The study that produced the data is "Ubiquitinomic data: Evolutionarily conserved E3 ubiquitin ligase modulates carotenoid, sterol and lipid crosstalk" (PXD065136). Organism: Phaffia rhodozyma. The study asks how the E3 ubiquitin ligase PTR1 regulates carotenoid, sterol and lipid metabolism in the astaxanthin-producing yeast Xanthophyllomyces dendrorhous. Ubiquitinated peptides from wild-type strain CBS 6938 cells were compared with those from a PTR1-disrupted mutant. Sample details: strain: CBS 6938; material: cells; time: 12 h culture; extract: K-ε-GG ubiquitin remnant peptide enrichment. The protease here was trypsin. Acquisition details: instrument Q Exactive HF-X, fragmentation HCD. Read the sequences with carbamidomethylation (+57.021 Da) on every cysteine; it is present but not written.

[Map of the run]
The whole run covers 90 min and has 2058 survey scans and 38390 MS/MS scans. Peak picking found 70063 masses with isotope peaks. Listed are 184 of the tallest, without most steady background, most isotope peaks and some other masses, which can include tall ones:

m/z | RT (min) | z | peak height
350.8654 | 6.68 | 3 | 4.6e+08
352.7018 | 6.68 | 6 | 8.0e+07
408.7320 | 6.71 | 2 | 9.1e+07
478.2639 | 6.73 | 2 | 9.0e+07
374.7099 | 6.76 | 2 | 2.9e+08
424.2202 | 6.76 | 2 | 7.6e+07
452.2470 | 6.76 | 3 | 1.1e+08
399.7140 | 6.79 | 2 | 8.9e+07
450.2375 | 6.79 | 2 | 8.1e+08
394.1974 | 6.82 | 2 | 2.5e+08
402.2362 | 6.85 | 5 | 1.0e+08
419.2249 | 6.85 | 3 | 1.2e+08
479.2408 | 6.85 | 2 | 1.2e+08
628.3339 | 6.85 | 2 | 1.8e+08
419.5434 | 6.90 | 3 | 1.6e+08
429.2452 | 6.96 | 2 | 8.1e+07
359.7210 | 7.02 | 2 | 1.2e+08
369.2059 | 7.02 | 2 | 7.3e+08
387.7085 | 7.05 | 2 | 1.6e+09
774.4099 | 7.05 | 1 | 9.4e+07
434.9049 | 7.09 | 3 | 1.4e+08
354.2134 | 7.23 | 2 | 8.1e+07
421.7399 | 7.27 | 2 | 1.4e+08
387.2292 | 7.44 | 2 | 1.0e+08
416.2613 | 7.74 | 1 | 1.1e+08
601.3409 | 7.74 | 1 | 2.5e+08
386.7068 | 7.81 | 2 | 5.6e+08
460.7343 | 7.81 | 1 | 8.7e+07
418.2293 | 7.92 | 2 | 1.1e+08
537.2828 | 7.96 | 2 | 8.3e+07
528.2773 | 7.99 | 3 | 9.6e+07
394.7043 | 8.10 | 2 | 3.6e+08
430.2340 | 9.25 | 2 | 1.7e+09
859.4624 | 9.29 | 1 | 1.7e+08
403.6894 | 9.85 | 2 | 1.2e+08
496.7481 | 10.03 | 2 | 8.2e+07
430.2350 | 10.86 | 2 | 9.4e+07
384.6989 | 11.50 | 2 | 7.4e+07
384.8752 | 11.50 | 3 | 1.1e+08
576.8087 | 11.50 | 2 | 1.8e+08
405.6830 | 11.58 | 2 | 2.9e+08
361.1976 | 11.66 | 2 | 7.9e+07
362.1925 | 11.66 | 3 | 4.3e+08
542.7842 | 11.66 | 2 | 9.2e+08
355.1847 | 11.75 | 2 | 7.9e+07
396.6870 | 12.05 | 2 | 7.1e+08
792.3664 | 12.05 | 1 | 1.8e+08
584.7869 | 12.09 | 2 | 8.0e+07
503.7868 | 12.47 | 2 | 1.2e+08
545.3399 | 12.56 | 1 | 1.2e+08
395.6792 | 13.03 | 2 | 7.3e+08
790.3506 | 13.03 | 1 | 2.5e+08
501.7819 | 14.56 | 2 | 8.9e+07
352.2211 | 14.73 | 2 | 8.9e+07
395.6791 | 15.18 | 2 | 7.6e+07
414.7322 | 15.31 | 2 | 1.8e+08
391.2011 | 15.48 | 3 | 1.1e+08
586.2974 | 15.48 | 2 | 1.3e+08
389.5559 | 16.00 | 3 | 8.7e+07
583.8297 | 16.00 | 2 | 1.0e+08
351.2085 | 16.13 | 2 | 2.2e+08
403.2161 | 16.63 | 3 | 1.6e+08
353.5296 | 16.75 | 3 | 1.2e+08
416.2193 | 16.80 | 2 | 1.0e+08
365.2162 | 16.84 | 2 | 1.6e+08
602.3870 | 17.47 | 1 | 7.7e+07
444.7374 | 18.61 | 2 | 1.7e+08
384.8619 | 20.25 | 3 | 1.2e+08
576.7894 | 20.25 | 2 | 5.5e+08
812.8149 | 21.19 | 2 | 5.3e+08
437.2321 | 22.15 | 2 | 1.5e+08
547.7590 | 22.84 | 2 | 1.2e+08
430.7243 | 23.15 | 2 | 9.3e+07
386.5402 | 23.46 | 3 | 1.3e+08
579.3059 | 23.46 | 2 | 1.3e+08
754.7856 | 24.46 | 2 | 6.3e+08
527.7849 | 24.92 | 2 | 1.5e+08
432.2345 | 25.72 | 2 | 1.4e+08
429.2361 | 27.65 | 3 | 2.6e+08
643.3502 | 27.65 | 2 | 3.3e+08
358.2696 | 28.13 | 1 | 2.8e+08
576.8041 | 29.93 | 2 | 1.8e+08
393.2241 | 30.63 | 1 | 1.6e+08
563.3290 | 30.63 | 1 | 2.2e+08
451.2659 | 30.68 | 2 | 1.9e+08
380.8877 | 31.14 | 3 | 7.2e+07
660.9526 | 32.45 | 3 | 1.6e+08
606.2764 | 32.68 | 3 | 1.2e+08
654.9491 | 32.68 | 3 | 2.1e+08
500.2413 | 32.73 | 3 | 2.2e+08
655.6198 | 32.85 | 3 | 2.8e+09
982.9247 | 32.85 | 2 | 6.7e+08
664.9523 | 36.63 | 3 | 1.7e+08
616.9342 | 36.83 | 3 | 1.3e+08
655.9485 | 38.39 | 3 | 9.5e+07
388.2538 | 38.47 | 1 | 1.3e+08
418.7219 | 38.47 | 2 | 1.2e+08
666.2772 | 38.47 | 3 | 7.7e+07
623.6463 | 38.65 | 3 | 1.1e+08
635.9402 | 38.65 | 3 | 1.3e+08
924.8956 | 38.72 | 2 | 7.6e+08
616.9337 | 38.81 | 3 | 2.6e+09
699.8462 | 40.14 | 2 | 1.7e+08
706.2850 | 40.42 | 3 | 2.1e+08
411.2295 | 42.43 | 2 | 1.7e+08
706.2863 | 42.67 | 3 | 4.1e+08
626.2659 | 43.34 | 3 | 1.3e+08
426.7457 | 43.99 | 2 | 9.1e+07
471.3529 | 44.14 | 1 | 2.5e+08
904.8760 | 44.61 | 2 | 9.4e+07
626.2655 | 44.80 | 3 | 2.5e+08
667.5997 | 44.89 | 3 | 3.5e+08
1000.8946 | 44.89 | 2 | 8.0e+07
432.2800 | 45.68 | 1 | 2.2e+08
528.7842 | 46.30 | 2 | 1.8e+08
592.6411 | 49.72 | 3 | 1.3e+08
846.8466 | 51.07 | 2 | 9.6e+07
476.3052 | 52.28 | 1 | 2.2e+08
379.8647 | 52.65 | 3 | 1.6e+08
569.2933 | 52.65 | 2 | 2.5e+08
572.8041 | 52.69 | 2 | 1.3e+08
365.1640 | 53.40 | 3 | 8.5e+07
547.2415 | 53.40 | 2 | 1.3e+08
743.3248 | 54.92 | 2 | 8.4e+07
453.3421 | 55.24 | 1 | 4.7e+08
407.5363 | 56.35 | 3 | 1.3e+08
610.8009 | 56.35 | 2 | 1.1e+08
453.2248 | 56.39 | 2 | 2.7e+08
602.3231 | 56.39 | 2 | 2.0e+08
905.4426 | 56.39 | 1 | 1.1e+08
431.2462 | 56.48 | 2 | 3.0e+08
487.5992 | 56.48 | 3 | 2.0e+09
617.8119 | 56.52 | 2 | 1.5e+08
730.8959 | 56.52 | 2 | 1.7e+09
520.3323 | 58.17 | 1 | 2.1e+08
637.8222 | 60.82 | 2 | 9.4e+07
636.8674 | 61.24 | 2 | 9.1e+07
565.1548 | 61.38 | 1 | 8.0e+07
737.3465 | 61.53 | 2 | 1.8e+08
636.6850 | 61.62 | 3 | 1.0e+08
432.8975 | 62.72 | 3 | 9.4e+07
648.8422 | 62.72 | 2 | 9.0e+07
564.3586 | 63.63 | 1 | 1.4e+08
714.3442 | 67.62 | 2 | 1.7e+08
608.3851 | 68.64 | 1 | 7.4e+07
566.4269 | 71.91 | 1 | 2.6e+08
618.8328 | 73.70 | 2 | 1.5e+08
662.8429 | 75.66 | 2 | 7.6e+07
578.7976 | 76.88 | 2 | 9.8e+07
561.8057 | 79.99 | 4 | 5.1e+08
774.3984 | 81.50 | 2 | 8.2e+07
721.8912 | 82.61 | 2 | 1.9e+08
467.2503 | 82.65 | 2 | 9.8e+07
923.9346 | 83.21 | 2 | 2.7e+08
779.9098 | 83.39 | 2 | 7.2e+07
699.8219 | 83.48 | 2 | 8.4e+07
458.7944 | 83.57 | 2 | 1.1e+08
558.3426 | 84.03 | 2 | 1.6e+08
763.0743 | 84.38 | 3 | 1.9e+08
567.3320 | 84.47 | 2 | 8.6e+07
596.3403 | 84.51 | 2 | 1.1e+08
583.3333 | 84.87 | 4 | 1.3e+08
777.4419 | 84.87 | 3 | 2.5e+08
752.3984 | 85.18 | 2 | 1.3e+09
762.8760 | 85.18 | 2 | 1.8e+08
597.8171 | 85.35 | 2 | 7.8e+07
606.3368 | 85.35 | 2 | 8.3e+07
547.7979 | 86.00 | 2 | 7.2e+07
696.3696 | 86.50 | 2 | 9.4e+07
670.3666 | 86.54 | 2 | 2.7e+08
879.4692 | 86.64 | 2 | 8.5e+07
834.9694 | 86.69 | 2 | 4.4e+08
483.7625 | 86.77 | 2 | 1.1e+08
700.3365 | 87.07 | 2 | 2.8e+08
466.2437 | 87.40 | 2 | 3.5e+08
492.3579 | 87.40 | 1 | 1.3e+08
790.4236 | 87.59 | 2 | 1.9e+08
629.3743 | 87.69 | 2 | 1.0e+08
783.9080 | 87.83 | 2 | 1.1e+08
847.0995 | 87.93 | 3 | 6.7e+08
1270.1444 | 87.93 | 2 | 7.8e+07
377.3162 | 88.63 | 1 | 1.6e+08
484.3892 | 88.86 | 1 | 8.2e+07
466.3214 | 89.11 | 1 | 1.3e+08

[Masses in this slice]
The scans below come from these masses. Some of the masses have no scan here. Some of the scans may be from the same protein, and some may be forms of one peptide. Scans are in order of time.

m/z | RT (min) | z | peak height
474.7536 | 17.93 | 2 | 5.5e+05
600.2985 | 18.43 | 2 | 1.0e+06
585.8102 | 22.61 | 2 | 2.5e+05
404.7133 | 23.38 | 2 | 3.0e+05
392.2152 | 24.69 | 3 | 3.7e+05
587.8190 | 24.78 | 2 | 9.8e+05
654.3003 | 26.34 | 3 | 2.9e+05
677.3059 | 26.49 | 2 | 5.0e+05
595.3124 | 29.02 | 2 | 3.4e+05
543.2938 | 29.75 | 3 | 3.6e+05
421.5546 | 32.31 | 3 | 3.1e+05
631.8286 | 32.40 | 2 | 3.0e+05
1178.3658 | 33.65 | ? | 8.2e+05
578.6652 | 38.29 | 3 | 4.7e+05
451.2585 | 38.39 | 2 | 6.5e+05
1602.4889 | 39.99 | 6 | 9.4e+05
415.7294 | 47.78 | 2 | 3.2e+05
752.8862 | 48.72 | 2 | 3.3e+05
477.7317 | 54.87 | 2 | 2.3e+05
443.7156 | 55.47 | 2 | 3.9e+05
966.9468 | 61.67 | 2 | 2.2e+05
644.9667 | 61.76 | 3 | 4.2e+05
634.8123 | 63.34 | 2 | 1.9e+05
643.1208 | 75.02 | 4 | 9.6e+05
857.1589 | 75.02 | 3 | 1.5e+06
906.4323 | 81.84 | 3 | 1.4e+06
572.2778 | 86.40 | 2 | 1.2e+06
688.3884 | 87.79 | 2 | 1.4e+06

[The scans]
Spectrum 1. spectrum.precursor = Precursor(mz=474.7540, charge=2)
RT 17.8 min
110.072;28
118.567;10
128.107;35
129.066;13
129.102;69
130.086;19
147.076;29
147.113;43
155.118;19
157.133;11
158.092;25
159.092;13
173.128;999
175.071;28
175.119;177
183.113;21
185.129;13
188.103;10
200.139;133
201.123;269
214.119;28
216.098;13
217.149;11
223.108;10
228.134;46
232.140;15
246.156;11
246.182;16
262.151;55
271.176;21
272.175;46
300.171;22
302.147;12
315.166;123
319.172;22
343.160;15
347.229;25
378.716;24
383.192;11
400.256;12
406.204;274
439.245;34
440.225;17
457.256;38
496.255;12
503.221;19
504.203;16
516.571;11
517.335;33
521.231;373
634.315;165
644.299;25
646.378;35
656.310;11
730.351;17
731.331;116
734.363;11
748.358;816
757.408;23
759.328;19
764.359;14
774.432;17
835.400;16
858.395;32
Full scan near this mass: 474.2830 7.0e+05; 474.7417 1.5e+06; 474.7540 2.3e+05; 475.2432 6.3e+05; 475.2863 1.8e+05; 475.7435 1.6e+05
Hits: {"SSQEGITVK": "90%"}
Protein: Predicted oxidoreductase (A0A0F7SSW9, Phaffia rhodozyma)
Fragment matches:
  129.102 y1-H2O
  130.086 y1-NH3
  147.076 a2
  147.113 y1
  175.071 b2
  246.182 y2
  347.229 y3
  378.716 y7-H2O 2+
  517.335 y5
  646.378 y6
  757.408 y7-NH3
  774.432 y7

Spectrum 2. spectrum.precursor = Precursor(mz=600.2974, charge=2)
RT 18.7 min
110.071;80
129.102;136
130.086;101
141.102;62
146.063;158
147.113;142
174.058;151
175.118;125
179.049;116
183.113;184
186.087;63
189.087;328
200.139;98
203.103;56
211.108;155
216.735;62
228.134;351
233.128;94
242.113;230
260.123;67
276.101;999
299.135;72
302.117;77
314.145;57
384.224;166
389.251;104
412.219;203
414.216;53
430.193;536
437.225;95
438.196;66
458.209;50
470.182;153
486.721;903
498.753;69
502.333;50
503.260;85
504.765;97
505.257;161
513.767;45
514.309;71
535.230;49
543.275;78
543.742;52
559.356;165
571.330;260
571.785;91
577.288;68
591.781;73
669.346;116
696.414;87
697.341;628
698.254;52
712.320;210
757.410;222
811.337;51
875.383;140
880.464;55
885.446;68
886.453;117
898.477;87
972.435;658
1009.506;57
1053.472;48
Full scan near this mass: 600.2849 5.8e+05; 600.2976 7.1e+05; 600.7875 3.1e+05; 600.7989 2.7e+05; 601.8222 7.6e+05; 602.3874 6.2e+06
Hits: {"ANQEWGPK[+114.0429]R": "80%", "anything else": "20%"}
Protein: Vacuolar assembly/sorting protein VPS9 (A0A0F7STD1, Phaffia rhodozyma), if the peptide is right
Fragment matches:
  175.118 y1
  186.087 b2
  314.145 b3
  498.753 y7-H2O 2+
  514.309 y3
  571.330 y4
  591.781 p-NH3 2+
  757.410 y5
  886.453 y6

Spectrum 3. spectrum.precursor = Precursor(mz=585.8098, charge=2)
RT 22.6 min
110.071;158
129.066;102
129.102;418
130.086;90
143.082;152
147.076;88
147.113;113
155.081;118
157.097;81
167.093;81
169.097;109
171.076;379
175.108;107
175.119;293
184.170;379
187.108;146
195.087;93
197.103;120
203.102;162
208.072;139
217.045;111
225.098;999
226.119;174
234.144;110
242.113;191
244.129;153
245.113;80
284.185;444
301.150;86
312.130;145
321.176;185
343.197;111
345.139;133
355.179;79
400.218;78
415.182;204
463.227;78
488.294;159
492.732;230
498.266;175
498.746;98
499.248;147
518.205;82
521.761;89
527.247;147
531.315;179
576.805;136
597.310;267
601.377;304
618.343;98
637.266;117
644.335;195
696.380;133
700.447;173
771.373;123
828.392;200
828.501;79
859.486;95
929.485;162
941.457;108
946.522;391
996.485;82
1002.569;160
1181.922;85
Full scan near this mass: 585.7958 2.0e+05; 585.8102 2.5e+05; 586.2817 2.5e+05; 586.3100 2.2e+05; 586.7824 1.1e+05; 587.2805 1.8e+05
Hits: {"SHSLQSPISSK": "99%"}
Protein: Vacuolar assembly/sorting protein VPS9 (A0A0F7STD1, Phaffia rhodozyma)
Fragment matches:
  110.071 H immonium
  129.102 y1-H2O
  130.086 y1-NH3
  147.113 y1
  197.103 a2
  225.098 b2
  234.144 y2
  312.130 b3
  321.176 y3
  531.315 y5
  576.805 p-H2O 2+
  618.343 y6
  859.486 y8
  929.485 y9-NH3
  946.522 y9

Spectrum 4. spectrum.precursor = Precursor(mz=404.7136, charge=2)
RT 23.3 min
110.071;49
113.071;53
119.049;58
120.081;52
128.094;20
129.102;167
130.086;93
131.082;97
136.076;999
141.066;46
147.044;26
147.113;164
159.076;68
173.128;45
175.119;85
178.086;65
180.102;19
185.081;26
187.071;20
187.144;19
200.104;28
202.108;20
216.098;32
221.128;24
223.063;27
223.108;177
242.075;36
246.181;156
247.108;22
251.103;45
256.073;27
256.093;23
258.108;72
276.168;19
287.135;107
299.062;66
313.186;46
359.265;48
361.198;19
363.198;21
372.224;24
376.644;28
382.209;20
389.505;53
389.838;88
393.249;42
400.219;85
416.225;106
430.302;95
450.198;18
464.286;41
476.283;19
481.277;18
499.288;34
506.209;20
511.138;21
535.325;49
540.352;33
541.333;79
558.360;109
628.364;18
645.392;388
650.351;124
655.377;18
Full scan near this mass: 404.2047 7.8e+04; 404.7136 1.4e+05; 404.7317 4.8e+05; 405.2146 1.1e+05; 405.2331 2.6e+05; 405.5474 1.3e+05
Hits: {"GTDAAFVK": "99%"}
Protein: Predicted oxidoreductase (A0A0F7SSW9, Phaffia rhodozyma)
Fragment matches:
  120.081 F immonium
  129.102 y1-H2O
  130.086 y1-NH3
  131.082 a2
  141.066 b2-H2O
  147.113 y1
  159.076 b2
  246.181 y2
  256.093 b3-H2O
  258.108 internal DAA
  393.249 y3
  464.286 y4
  535.325 y5
  650.351 y6
Looks chimeric with: YSQALVK (2+), giving b2 251.103, y3 359.265, y4 430.302, b4 450.198, y5 558.360, y6 645.392

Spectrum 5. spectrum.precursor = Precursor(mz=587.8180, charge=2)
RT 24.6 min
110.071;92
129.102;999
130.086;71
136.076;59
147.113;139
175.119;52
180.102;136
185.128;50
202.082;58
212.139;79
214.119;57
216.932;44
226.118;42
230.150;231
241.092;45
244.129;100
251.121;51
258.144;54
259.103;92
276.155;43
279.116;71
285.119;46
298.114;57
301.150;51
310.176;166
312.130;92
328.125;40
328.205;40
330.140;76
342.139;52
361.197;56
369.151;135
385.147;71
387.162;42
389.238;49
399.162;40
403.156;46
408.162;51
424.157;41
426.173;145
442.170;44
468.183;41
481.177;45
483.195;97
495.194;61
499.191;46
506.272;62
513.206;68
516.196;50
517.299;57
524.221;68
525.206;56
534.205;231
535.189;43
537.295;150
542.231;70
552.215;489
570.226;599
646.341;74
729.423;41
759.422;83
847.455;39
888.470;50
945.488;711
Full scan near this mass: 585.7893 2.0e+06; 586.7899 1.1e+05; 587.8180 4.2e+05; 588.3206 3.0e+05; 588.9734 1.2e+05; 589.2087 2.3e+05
Hits: {"TKGEIEQLEK": "99%"}
Protein: Endoplasmic reticulum transmembrane protein (A0A0F7SX87, Phaffia rhodozyma)
Fragment matches:
  129.102 y1-H2O
  130.086 y1-NH3
  147.113 y1
  212.139 b2-H2O
  230.150 b2
  258.144 y2-H2O
  276.155 y2
  389.238 y3
  517.299 y4
  537.295 y9 2+
  646.341 y5
  759.422 y6
  888.470 y7
  945.488 y8

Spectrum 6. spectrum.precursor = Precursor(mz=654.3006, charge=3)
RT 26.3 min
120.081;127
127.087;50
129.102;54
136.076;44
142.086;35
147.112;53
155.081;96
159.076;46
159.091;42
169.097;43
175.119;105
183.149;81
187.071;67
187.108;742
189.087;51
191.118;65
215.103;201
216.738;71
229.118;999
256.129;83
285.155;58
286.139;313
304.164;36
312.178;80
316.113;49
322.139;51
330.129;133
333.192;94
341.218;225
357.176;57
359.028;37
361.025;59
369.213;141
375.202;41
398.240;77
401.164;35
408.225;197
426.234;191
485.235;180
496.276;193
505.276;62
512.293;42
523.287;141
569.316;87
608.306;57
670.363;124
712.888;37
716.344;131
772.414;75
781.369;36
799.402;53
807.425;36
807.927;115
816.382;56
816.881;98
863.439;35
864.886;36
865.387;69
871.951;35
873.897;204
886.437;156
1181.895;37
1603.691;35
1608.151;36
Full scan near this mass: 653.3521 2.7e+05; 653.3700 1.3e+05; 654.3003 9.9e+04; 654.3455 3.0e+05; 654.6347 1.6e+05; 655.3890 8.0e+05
Hits: {"DVDAESESK[+114.0429]SETGSIHR": "99%"}
Protein: Vacuolar assembly/sorting protein VPS9 (A0A0F7STD1, Phaffia rhodozyma)
Fragment matches:
  175.119 y1
  187.108 a2
  215.103 b2
  286.139 internal VDA
  312.178 y2
  316.113 internal DAE
  330.129 b3
  401.164 b4
  512.293 y4
  569.316 y5
  608.306 y10 2+
  670.363 y6
  716.344 y12 2+
  799.402 y7
  816.382 y14 2+
  816.881 y14 2+ M+1
  864.886 y15-H2O 2+
  865.387 y15-NH3 2+
  873.897 y15 2+
  886.437 y8

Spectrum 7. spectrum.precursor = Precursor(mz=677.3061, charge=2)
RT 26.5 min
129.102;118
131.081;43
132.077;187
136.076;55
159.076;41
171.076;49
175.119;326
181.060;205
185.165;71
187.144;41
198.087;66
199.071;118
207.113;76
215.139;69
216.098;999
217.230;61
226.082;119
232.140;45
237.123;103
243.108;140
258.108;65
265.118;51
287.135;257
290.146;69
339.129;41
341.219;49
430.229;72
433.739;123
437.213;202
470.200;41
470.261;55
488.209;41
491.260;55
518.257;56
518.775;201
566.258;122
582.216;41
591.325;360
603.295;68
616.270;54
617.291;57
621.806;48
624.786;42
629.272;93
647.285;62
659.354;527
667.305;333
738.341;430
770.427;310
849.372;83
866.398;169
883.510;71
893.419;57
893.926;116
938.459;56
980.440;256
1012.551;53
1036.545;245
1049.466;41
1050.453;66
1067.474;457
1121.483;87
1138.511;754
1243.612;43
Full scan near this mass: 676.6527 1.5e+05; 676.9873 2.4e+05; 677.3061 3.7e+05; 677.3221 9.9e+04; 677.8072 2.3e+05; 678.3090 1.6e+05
Hits: {"SQASNQATEFDR": "99%"}
Protein: Endoplasmic reticulum transmembrane protein (A0A0F7SX87, Phaffia rhodozyma)
Fragment matches:
  131.081 internal AS-CO
  159.076 internal AS
  175.119 y1
  198.087 b2-H2O
  199.071 b2-NH3
  216.098 b2
  243.108 internal NQ
  287.135 b3
  290.146 y2
  437.213 y3
  470.200 b5-H2O
  488.209 b5
  566.258 y4
  616.270 b6
  624.786 y11-H2O 2+
  667.305 y5
  738.341 y6
  849.372 y7-NH3
  866.398 y7
  980.440 y8
  1049.466 y9-H2O
  1050.453 y9-NH3
  1067.474 y9
  1121.483 y10-NH3
  1138.511 y10

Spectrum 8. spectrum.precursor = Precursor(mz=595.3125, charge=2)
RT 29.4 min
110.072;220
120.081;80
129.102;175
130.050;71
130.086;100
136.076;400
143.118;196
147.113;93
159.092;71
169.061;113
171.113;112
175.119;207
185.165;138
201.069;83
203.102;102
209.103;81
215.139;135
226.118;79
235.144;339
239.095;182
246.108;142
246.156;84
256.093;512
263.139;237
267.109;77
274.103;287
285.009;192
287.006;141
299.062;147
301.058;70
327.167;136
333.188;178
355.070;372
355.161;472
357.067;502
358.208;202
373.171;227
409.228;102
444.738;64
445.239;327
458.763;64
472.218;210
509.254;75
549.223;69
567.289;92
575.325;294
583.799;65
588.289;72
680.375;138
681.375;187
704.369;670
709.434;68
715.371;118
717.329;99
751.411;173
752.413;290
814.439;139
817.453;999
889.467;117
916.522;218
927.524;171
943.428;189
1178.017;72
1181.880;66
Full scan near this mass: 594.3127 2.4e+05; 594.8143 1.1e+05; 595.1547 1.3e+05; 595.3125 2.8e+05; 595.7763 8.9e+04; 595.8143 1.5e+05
Hits: {"[+42.0106]-SGSVIEK[+114.0429]SAR": "99%"}
Protein: Drebrins and related actin binding proteins (A0A0F7SI92, Phaffia rhodozyma)
Fragment matches:
  130.050 b1
  169.061 b2-H2O
  175.119 y1
  246.108 a3
  246.156 y2
  256.093 b3-H2O
  274.103 b3
  333.188 y3
  355.161 b4-H2O
  373.171 b4
  409.228 y6 2+
  458.763 y7 2+
  575.325 y4
  704.369 y5
  817.453 y6
  916.522 y7

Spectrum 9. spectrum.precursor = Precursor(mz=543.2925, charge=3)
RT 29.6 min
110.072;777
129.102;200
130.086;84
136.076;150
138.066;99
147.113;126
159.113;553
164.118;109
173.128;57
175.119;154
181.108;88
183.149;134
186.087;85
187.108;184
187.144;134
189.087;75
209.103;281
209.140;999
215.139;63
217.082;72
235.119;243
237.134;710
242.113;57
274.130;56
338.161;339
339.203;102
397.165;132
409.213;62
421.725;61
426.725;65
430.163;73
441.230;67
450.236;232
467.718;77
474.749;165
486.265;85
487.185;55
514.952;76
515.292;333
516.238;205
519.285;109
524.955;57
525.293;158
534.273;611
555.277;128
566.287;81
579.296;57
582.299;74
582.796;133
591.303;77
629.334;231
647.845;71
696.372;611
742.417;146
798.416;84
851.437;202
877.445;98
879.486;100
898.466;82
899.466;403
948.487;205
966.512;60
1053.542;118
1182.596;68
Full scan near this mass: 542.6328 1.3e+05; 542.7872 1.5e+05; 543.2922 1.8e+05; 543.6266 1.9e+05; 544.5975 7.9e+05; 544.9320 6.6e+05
Hits: {"HVPLQSSHLNPATAR": "99%"}
Protein: Uncharacterized protein (A0A0F7SVV8, Phaffia rhodozyma)
Fragment matches:
  110.072 H immonium
  175.119 y1
  209.140 a2
  237.134 b2
  339.203 internal PLQ
  474.749 y9-H2O 2+
  515.292 y5
  582.299 y11-H2O 2+
  582.796 y11-NH3 2+
  591.303 y11 2+
  629.334 y6
  647.845 y12 2+
  696.372 y13 2+
  742.417 y7
  879.486 y8
  966.512 y9
  1053.542 y10

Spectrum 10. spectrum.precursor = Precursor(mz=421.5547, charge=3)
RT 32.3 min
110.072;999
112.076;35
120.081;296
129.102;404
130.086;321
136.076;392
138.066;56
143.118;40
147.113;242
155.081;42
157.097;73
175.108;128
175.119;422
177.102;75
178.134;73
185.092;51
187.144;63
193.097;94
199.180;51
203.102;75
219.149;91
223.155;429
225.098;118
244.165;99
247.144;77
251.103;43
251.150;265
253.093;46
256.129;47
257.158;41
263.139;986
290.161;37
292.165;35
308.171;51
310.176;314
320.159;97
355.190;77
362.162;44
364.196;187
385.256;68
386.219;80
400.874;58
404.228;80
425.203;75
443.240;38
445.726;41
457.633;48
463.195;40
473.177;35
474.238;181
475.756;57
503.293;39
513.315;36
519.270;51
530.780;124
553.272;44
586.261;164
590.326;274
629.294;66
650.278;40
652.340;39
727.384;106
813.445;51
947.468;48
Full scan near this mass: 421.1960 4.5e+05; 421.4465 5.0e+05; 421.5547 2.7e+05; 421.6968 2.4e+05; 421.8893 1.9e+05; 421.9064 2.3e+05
Hits: {"TTLGYHSNLTR": "99%"}
Protein: ER-bound oxygenase mpaB/mpaB'/Rubber oxygenase catalytic domain-containing protein (A0A0F7SIU6, Phaffia rhodozyma)
Fragment matches:
  110.072 H immonium
  136.076 Y immonium
  175.108 a2
  175.119 y1
  185.092 b2-H2O
  203.102 b2
  355.190 y6-H2O 2+
  364.196 y6 2+
  445.726 y7 2+
  474.238 y8 2+
  503.293 y4
  530.780 y9 2+
  590.326 y5
  727.384 y6
  947.468 y8
Looks chimeric with: HIGYDHSDKGFDYK (4+), giving y1 147.113, b2 251.150, b3 308.171, y2 310.176, y3 425.203, b5 586.261, y5 629.294

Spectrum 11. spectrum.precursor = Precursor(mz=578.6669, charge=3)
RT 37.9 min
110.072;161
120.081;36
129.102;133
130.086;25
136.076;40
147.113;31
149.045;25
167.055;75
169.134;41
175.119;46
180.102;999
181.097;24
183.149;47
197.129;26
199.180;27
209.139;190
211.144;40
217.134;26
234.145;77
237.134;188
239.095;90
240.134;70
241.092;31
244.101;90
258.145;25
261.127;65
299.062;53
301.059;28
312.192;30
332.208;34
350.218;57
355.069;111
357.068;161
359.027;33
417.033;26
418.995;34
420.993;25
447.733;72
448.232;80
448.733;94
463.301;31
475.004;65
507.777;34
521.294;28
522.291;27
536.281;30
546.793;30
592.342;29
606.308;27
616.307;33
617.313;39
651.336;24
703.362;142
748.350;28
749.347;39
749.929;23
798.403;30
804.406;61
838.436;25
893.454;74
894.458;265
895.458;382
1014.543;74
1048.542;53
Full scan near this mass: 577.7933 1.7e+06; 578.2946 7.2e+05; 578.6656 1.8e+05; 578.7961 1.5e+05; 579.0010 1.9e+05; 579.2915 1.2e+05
Hits: {"HVIIEKPLTPTAAESK": "99%"}
Protein: Predicted oxidoreductase (A0A0F7SSW9, Phaffia rhodozyma)
Fragment matches:
  110.072 H immonium
  129.102 y1-H2O
  130.086 y1-NH3
  147.113 y1
  209.139 a2
  234.145 y2
  237.134 b2
  312.192 internal PLT
  332.208 b3-H2O
  350.218 b3
  463.301 b4
  507.777 y10 2+
  592.342 b5
  606.308 y6
  703.362 y7
  804.406 y8
  1014.543 y10

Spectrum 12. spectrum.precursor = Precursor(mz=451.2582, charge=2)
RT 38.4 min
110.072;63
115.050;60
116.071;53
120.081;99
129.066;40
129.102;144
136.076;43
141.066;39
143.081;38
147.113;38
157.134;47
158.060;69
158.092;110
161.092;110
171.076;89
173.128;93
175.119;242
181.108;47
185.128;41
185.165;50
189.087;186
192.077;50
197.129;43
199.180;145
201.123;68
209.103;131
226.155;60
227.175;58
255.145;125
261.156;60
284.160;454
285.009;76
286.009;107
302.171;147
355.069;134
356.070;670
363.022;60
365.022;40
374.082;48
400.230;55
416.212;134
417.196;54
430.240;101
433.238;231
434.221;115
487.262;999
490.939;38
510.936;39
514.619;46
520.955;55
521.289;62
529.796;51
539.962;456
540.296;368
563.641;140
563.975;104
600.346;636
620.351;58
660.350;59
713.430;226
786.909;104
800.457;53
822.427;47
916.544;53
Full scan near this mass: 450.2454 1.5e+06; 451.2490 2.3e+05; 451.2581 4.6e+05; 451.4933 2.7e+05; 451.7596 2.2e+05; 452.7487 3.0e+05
Hits: {"TSLLGSAPR": "99%"}
Protein: Vacuolar assembly/sorting protein VPS9 (A0A0F7STD1, Phaffia rhodozyma)
Fragment matches:
  158.092 y1-NH3
  161.092 a2
  171.076 b2-H2O
  173.128 internal SL-CO
  175.119 y1
  189.087 b2
  199.180 internal LL-CO
  201.123 internal SL
  227.175 internal LL
  255.145 y2-NH3
  284.160 b3-H2O
  302.171 b3
  430.240 y4
  487.262 y5
  600.346 y6
  713.430 y7
  800.457 y8

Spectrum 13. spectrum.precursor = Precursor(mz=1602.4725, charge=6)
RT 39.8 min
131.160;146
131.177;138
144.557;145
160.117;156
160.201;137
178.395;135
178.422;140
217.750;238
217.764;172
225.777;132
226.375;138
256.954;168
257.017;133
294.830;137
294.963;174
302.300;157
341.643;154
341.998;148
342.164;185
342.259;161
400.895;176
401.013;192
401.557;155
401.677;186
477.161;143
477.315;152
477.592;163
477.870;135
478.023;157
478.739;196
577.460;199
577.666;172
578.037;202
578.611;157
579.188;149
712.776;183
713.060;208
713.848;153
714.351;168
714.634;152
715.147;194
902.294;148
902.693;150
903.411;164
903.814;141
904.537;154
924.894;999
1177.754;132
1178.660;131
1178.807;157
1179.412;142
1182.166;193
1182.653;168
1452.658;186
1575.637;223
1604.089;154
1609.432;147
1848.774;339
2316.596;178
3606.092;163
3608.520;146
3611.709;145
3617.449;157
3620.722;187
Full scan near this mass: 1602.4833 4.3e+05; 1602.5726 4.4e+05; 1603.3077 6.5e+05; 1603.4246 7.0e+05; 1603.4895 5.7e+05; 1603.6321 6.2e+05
Hits: unassigned

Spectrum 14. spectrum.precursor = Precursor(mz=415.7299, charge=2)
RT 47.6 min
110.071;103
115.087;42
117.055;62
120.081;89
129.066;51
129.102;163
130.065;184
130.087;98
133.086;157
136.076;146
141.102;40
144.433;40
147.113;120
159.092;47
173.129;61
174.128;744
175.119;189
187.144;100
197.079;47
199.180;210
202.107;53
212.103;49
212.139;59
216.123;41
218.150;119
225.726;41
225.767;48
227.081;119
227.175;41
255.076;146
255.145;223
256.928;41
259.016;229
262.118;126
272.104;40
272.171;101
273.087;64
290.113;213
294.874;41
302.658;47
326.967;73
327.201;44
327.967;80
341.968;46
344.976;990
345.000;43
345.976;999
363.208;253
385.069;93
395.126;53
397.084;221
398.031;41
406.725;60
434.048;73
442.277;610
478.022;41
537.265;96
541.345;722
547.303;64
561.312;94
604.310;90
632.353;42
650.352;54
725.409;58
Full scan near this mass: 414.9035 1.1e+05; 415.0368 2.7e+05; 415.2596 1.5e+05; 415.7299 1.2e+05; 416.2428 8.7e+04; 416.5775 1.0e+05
Hits: unidentified

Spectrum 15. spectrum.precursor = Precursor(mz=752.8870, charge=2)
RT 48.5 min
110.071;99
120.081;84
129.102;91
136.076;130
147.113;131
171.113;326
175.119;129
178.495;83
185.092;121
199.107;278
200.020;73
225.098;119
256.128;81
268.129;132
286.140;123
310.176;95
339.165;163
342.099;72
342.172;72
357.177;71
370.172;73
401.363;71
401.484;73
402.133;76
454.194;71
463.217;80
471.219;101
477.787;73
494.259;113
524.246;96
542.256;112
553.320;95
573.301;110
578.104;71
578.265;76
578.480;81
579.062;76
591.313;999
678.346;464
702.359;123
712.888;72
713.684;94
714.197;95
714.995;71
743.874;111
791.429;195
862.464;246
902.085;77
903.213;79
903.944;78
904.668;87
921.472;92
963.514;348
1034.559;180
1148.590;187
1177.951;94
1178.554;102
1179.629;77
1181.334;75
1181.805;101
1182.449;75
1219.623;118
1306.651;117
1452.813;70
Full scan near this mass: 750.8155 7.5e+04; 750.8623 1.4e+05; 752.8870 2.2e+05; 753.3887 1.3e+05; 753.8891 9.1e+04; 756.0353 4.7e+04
Hits: {"TPSANATAISPPSYK": "99%"}
Protein: Drebrins and related actin binding proteins (A0A0F7SI92, Phaffia rhodozyma)
Fragment matches:
  129.102 y1-H2O
  136.076 Y immonium
  147.113 y1
  171.113 a2
  185.092 internal PS
  199.107 b2
  256.128 internal PSA
  268.129 b3-H2O
  286.140 b3
  310.176 y2
  339.165 b4-H2O
  357.177 b4
  370.172 internal PSAN
  454.194 b5-NH3
  471.219 b5
  494.259 y4
  524.246 b6-H2O
  542.256 b6
  573.301 y5-H2O
  591.313 y5
  678.346 y6
  702.359 y14 2+
  743.874 p-H2O 2+
  791.429 y7
  862.464 y8
  963.514 y9
  1034.559 y10
  1148.590 y11
  1219.623 y12
  1306.651 y13

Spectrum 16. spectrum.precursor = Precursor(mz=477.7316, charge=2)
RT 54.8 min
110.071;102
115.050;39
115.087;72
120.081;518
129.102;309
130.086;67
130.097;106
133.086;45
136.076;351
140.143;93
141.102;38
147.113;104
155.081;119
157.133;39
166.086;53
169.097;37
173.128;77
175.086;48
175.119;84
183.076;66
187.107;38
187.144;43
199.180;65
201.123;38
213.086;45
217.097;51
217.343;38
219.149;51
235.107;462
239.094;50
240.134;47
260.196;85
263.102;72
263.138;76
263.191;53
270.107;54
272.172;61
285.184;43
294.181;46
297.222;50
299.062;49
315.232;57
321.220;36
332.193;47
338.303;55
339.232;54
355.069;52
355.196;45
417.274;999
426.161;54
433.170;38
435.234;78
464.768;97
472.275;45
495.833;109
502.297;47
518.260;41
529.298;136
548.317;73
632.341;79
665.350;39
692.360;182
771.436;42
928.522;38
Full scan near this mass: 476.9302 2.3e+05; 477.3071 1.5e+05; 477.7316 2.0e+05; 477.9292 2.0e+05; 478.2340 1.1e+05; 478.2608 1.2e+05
Hits: {"DFYGPDIK": "99%"}
Protein: Predicted oxidoreductase (A0A0F7SSW9, Phaffia rhodozyma)
Fragment matches:
  120.081 F immonium
  129.102 y1-H2O
  130.086 y1-NH3
  136.076 Y immonium
  147.113 y1
  235.107 a2
  260.196 y2
  263.102 b2
  270.107 internal GPD
  426.161 b3
  433.170 internal YGPD
  472.275 y4
  529.298 y5
  692.360 y6

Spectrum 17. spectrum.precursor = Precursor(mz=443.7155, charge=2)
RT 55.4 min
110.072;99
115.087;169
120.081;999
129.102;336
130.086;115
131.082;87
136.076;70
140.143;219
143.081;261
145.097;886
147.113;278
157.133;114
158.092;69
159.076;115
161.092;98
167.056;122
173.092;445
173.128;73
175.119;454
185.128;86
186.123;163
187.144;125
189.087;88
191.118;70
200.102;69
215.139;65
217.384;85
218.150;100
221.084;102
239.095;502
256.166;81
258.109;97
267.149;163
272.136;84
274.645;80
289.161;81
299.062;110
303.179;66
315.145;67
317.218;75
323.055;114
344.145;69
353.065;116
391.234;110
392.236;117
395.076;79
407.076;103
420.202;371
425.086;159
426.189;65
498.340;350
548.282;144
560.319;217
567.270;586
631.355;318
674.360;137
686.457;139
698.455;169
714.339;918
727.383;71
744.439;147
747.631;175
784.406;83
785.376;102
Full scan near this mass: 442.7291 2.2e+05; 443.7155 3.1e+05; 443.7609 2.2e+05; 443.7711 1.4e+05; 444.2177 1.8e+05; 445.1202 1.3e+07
Hits: {"TAFFMNR": "99%"}
Protein: Molecular chaperone (DnaJ superfamily) (A0A0F7SV21, Phaffia rhodozyma)
Fragment matches:
  120.081 F immonium
  145.097 a2
  158.092 y1-NH3
  173.092 b2
  175.119 y1
  272.136 y2-NH3
  289.161 y2
  420.202 y3
  567.270 y4
  714.339 y5
  785.376 y6
Looks chimeric with: AALAGWVAK (2+), giving b2 143.081, y1 147.113, y2 218.150, b3 256.166, y3 317.218, y5 560.319, y6 631.355, y7 744.439

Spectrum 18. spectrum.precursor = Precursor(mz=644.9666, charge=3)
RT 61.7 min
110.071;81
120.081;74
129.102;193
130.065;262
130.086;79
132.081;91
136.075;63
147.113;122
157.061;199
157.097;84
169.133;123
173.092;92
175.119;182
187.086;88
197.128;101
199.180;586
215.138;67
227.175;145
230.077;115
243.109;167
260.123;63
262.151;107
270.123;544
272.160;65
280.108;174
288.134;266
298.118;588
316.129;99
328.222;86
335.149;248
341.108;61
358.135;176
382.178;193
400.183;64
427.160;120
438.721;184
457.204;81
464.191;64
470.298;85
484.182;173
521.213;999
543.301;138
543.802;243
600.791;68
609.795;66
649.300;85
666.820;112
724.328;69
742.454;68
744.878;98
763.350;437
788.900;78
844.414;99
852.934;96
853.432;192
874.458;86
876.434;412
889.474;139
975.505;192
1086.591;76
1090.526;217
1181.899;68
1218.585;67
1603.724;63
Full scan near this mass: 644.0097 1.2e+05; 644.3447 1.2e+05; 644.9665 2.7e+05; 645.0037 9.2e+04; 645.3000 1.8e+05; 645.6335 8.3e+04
Hits: {"EWEGVNQDVLK[+114.0429]GECR": "99%"}
Protein: sn-1-specific diacylglycerol lipase (A0A0F7SJH7, Phaffia rhodozyma)
Fragment matches:
  129.102 internal GV-CO
  157.097 internal GV
  175.119 y1
  243.109 internal NQ
  288.134 a2
  298.118 b2-H2O
  316.129 b2
  335.149 y2
  358.135 internal NQD
  382.178 y5 2+
  400.183 internal EGVN
  427.160 b3-H2O
  438.721 y6 2+
  457.204 internal VNQD
  464.191 y3
  484.182 b4-H2O
  521.213 y4
  600.791 y9-H2O 2+
  609.795 y9 2+
  666.820 y10 2+
  763.350 y5
  876.434 y6
  975.505 y7
  1090.526 y8
  1218.585 y9

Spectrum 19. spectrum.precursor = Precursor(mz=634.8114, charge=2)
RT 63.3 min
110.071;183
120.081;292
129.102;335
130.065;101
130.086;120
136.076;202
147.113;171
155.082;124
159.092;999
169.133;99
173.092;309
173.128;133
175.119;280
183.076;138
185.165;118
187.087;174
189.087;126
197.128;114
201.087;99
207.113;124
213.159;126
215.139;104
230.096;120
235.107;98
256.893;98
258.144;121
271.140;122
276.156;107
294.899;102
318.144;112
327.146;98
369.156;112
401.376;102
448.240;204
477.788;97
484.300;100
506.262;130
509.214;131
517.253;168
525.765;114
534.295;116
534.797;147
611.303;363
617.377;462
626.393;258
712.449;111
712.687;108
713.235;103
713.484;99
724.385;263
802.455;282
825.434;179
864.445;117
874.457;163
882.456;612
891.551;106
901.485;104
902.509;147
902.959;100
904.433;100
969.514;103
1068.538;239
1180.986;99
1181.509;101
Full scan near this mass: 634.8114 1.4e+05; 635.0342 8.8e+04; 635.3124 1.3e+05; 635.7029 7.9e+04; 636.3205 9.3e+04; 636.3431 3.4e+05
Hits: {"EAWGTIYTAEK": "99%"}
Protein: Predicted oxidoreductase (A0A0F7SSW9, Phaffia rhodozyma)
Fragment matches:
  129.102 y1-H2O
  130.086 y1-NH3
  136.076 Y immonium
  147.113 y1
  159.092 W immonium
  173.092 a2
  183.076 b2-H2O
  197.128 internal TI-H2O
  201.087 b2
  215.139 internal TI
  258.144 y2-H2O
  276.156 y2
  369.156 b3-H2O
  448.240 y4
  525.765 y9-H2O 2+
  611.303 y5
  724.385 y6
  825.434 y7
  864.445 y8-H2O
  882.456 y8
  1068.538 y9

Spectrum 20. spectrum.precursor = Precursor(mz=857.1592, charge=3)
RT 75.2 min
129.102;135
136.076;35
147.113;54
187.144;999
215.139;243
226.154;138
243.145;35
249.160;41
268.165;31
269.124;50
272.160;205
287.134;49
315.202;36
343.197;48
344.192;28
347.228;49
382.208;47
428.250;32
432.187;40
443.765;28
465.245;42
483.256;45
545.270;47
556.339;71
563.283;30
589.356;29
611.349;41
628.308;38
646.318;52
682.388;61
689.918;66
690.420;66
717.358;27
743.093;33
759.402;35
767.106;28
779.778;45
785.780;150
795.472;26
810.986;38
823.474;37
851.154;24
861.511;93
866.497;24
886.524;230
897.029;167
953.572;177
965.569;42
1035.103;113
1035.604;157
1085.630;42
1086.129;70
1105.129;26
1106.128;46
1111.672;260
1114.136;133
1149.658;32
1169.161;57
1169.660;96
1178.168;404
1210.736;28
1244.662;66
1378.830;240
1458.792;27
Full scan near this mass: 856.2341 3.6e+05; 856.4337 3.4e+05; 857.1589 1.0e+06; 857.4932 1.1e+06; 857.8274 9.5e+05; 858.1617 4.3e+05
Hits: {"TIGAGTYLATNKPAVPKPTVLETVK": "99%"}
Protein: Uncharacterized protein (A0A0F7SNV9, Phaffia rhodozyma)
Fragment matches:
  129.102 y1-H2O
  136.076 Y immonium
  147.113 y1
  187.144 a2
  215.139 b2
  226.154 internal KP
  243.145 internal NK
  268.165 internal PAV
  269.124 internal ATN-H2O
  272.160 b3
  287.134 internal ATN
  315.202 a4
  343.197 b4
  344.192 internal TNK
  347.228 y3
  382.208 b5-H2O
  443.765 y8 2+
  483.256 b6-H2O
  556.339 y10 2+
  589.356 y5
  646.318 b7-H2O
  689.918 y13 2+
  690.420 y13 2+ M+1
  759.402 b8-H2O
  785.780 y23 3+
  810.986 y15 2+
  823.474 y24 3+
  851.154 p-H2O 3+
  861.511 y16 2+
  886.524 y8
  897.029 y17 2+
  953.572 y18 2+
  1035.103 y19 2+
  1035.604 y19 2+ M+1
  1085.630 y20 2+
  1086.129 y20 2+ M+1
  1105.129 y21-H2O 2+
  1111.672 y10
  1114.136 y21 2+
  1149.658 y22 2+
  1169.161 y23-H2O 2+
  1169.660 y23-NH3 2+
  1178.168 y23 2+
  1210.736 y11
  1378.830 y13
  1458.792 b15

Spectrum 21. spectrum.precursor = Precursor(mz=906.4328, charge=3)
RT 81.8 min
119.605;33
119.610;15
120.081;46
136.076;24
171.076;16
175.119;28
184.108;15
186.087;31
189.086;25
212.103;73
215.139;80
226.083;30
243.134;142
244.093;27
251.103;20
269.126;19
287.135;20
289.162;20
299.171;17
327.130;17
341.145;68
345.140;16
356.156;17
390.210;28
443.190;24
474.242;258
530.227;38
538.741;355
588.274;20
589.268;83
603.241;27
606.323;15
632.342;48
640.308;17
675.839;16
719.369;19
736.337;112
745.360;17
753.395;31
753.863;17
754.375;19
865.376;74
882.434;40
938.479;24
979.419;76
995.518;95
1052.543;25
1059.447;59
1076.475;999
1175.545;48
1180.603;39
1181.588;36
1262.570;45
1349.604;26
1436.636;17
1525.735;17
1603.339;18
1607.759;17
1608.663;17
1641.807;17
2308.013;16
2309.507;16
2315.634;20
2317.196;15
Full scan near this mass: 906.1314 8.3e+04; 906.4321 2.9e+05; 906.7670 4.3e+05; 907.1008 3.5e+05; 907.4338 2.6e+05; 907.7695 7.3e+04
Hits: {"LEFK[+114.0429]SYIGQTSSSVPNEFDGQNR": "99%"}
Protein: Protein YIP (A0A0F7SNC9, Phaffia rhodozyma)
Fragment matches:
  120.081 F immonium
  136.076 Y immonium
  171.076 internal TS-H2O
  175.119 y1
  184.108 internal PN-CO
  186.087 internal GQ
  189.086 internal TS
  212.103 internal PN
  215.139 a2
  226.083 internal NE-H2O
  243.134 b2
  244.093 internal NE
  251.103 internal SY
  269.126 internal GQT-H2O
  287.135 internal GQT
  289.162 y2
  299.171 internal IGQ
  341.145 internal PNE
  390.210 internal FK[+114.0429]
  474.242 y4
  530.227 y9-NH3 2+
  538.741 y9 2+
  588.274 y10 2+
  589.268 y5
  603.241 internal PNEFD
  606.323 internal K[+114.0429]SYI
  632.342 b4
  640.308 internal FK[+114.0429]SY
  675.839 b11-H2O 2+
  719.369 b5
  736.337 y6
  865.376 y7
  882.434 b6
  979.419 y8
  995.518 b7
  1052.543 b8
  1059.447 y9-NH3
  1076.475 y9
  1175.545 y10
  1180.603 b9
  1262.570 y11
  1349.604 y12
  1436.636 y13
  1641.807 b14

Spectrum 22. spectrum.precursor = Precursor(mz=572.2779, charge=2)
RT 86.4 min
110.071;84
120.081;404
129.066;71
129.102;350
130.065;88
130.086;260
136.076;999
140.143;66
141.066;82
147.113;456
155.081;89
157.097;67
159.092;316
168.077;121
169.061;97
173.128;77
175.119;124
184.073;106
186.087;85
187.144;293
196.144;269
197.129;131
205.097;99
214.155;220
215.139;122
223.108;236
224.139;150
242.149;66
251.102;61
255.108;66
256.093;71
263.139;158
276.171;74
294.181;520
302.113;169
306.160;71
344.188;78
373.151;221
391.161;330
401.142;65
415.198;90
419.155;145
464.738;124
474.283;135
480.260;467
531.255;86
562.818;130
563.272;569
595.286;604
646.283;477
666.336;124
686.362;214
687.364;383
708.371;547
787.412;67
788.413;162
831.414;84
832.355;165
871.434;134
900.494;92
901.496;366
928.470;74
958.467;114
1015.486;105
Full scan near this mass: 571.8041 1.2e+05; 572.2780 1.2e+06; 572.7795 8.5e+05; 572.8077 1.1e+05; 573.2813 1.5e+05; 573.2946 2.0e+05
Hits: {"QGSYLDWFK": "99%"}
Protein: Predicted oxidoreductase (A0A0F7SSW9, Phaffia rhodozyma)
Fragment matches:
  120.081 F immonium
  129.102 y1-H2O
  130.086 y1-NH3
  136.076 Y immonium
  147.113 y1
  159.092 W immonium
  168.077 b2-H2O
  169.061 b2-NH3
  186.087 b2
  223.108 internal SY-CO
  251.102 internal SY
  255.108 b3-H2O
  256.093 b3-NH3
  276.171 y2-H2O
  294.181 y2
  302.113 internal DW
  415.198 internal LDW
  419.155 b4-NH3
  480.260 y3
  531.255 b5-H2O
  563.272 p-H2O 2+
  595.286 y4
  646.283 b6-H2O
  708.371 y5
  832.355 b7-H2O
  871.434 y6
  958.467 y7
  1015.486 y8

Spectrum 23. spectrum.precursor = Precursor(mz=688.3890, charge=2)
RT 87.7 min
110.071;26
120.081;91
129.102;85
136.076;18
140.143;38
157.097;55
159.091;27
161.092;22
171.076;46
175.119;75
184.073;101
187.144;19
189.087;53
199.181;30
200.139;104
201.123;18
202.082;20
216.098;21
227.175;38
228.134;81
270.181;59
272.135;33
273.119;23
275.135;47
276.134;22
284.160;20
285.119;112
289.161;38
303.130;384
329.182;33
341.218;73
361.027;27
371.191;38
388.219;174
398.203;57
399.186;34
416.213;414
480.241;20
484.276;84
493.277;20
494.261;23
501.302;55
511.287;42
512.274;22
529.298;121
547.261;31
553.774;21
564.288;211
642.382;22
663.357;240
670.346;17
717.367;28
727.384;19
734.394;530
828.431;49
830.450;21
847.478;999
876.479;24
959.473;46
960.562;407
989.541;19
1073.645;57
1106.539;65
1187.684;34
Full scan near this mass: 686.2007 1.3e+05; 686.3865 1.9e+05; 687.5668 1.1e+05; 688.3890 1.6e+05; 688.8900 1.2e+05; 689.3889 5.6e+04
Hits: {"STNLIIAVFQNR": "99%"}
Protein: Predicted oxidoreductase (A0A0F7SSW9, Phaffia rhodozyma)
Fragment matches:
  120.081 F immonium
  161.092 a2
  171.076 b2-H2O
  175.119 y1
  189.087 b2
  199.181 internal LI-CO
  200.139 internal NL-CO
  216.098 internal TN
  227.175 internal LI
  228.134 internal NL
  272.135 y2-NH3
  275.135 a3
  276.134 internal FQ
  285.119 b3-H2O
  289.161 y2
  303.130 b3
  329.182 internal TNL
  341.218 internal NLI
  388.219 a4
  398.203 b4-H2O
  399.186 b4-NH3
  416.213 b4
  501.302 a5
  511.287 b5-H2O
  512.274 b5-NH3
  529.298 b5
  547.261 y4-NH3
  564.288 y4
  642.382 b6
  663.357 y5
  717.367 y6-NH3
  734.394 y6
  830.450 y7-NH3
  847.478 y7
  960.562 y8
  1073.645 y9
  1187.684 y10

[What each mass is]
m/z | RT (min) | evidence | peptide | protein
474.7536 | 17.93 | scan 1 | SSQEGITVK | Predicted oxidoreductase (A0A0F7SSW9)
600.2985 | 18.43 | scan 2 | ANQEWGPK[+114.0429]R (uncertain) | Vacuolar assembly/sorting protein VPS9 (A0A0F7STD1), if the peptide is right
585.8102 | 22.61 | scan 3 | SHSLQSPISSK | Vacuolar assembly/sorting protein VPS9 (A0A0F7STD1)
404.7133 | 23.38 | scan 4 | GTDAAFVK | Predicted oxidoreductase (A0A0F7SSW9)
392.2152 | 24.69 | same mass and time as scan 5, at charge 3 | TKGEIEQLEK | Endoplasmic reticulum transmembrane protein (A0A0F7SX87)
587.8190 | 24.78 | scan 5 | TKGEIEQLEK | Endoplasmic reticulum transmembrane protein (A0A0F7SX87)
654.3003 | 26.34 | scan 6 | DVDAESESK[+114.0429]SETGSIHR | Vacuolar assembly/sorting protein VPS9 (A0A0F7STD1)
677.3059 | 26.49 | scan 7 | SQASNQATEFDR | Endoplasmic reticulum transmembrane protein (A0A0F7SX87)
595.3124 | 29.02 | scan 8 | [+42.0106]-SGSVIEK[+114.0429]SAR | Drebrins and related actin binding proteins (A0A0F7SI92)
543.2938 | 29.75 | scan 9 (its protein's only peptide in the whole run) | HVPLQSSHLNPATAR | Uncharacterized protein (A0A0F7SVV8) (rests on one peptide)
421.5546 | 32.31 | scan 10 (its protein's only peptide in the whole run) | TTLGYHSNLTR | ER-bound oxygenase mpaB/mpaB'/Rubber oxygenase catalytic domain-containing protein (A0A0F7SIU6) (rests on one peptide)
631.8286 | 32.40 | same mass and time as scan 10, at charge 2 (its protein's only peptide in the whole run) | TTLGYHSNLTR | ER-bound oxygenase mpaB/mpaB'/Rubber oxygenase catalytic domain-containing protein (A0A0F7SIU6) (rests on one peptide)
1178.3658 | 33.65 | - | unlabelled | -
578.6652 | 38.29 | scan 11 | HVIIEKPLTPTAAESK | Predicted oxidoreductase (A0A0F7SSW9)
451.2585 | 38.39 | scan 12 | TSLLGSAPR | Vacuolar assembly/sorting protein VPS9 (A0A0F7STD1)
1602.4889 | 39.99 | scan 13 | unlabelled | -
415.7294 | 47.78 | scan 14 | unlabelled | -
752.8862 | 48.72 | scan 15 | TPSANATAISPPSYK | Drebrins and related actin binding proteins (A0A0F7SI92)
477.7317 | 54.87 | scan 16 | DFYGPDIK | Predicted oxidoreductase (A0A0F7SSW9)
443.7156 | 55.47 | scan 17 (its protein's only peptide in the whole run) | TAFFMNR | Molecular chaperone (DnaJ superfamily) (A0A0F7SV21) (rests on one peptide)
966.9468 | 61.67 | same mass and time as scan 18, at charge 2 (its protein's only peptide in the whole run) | EWEGVNQDVLK[+114.0429]GECR | sn-1-specific diacylglycerol lipase (A0A0F7SJH7) (rests on one peptide)
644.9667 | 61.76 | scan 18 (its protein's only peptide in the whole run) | EWEGVNQDVLK[+114.0429]GECR | sn-1-specific diacylglycerol lipase (A0A0F7SJH7) (rests on one peptide)
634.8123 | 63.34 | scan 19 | EAWGTIYTAEK | Predicted oxidoreductase (A0A0F7SSW9)
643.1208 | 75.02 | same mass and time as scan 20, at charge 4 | TIGAGTYLATNKPAVPKPTVLETVK | Uncharacterized protein (A0A0F7SNV9)
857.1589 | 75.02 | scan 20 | TIGAGTYLATNKPAVPKPTVLETVK | Uncharacterized protein (A0A0F7SNV9)
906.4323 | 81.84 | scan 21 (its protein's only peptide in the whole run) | LEFK[+114.0429]SYIGQTSSSVPNEFDGQNR | Protein YIP (A0A0F7SNC9) (rests on one peptide)
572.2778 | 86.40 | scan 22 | QGSYLDWFK | Predicted oxidoreductase (A0A0F7SSW9)
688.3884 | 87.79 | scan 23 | STNLIIAVFQNR | Predicted oxidoreductase (A0A0F7SSW9)

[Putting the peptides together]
- Scans 1, 4, 11, 16, 19, 22 and 23: 7 peptides of Predicted oxidoreductase (A0A0F7SSW9, Phaffia rhodozyma). These scans cover residues 51-58, 97-112, 120-131, 264-271, 309-319, 329-337 and 371-379 of its 380 residues.
- Scans 3, 6 and 12: 3 peptides of Vacuolar assembly/sorting protein VPS9 (A0A0F7STD1, Phaffia rhodozyma). These scans cover residues 375-383, 419-435 and 541-551 of its 1324 residues. Scan 2 may belong here too.
- Scans 5 and 7: 2 peptides of Endoplasmic reticulum transmembrane protein (A0A0F7SX87, Phaffia rhodozyma). These scans cover residues 147-156 and 177-188 of its 205 residues.
- Scans 8 and 15: 2 peptides of Drebrins and related actin binding proteins (A0A0F7SI92, Phaffia rhodozyma). These scans cover residues 2-11 and 111-125 of its 195 residues.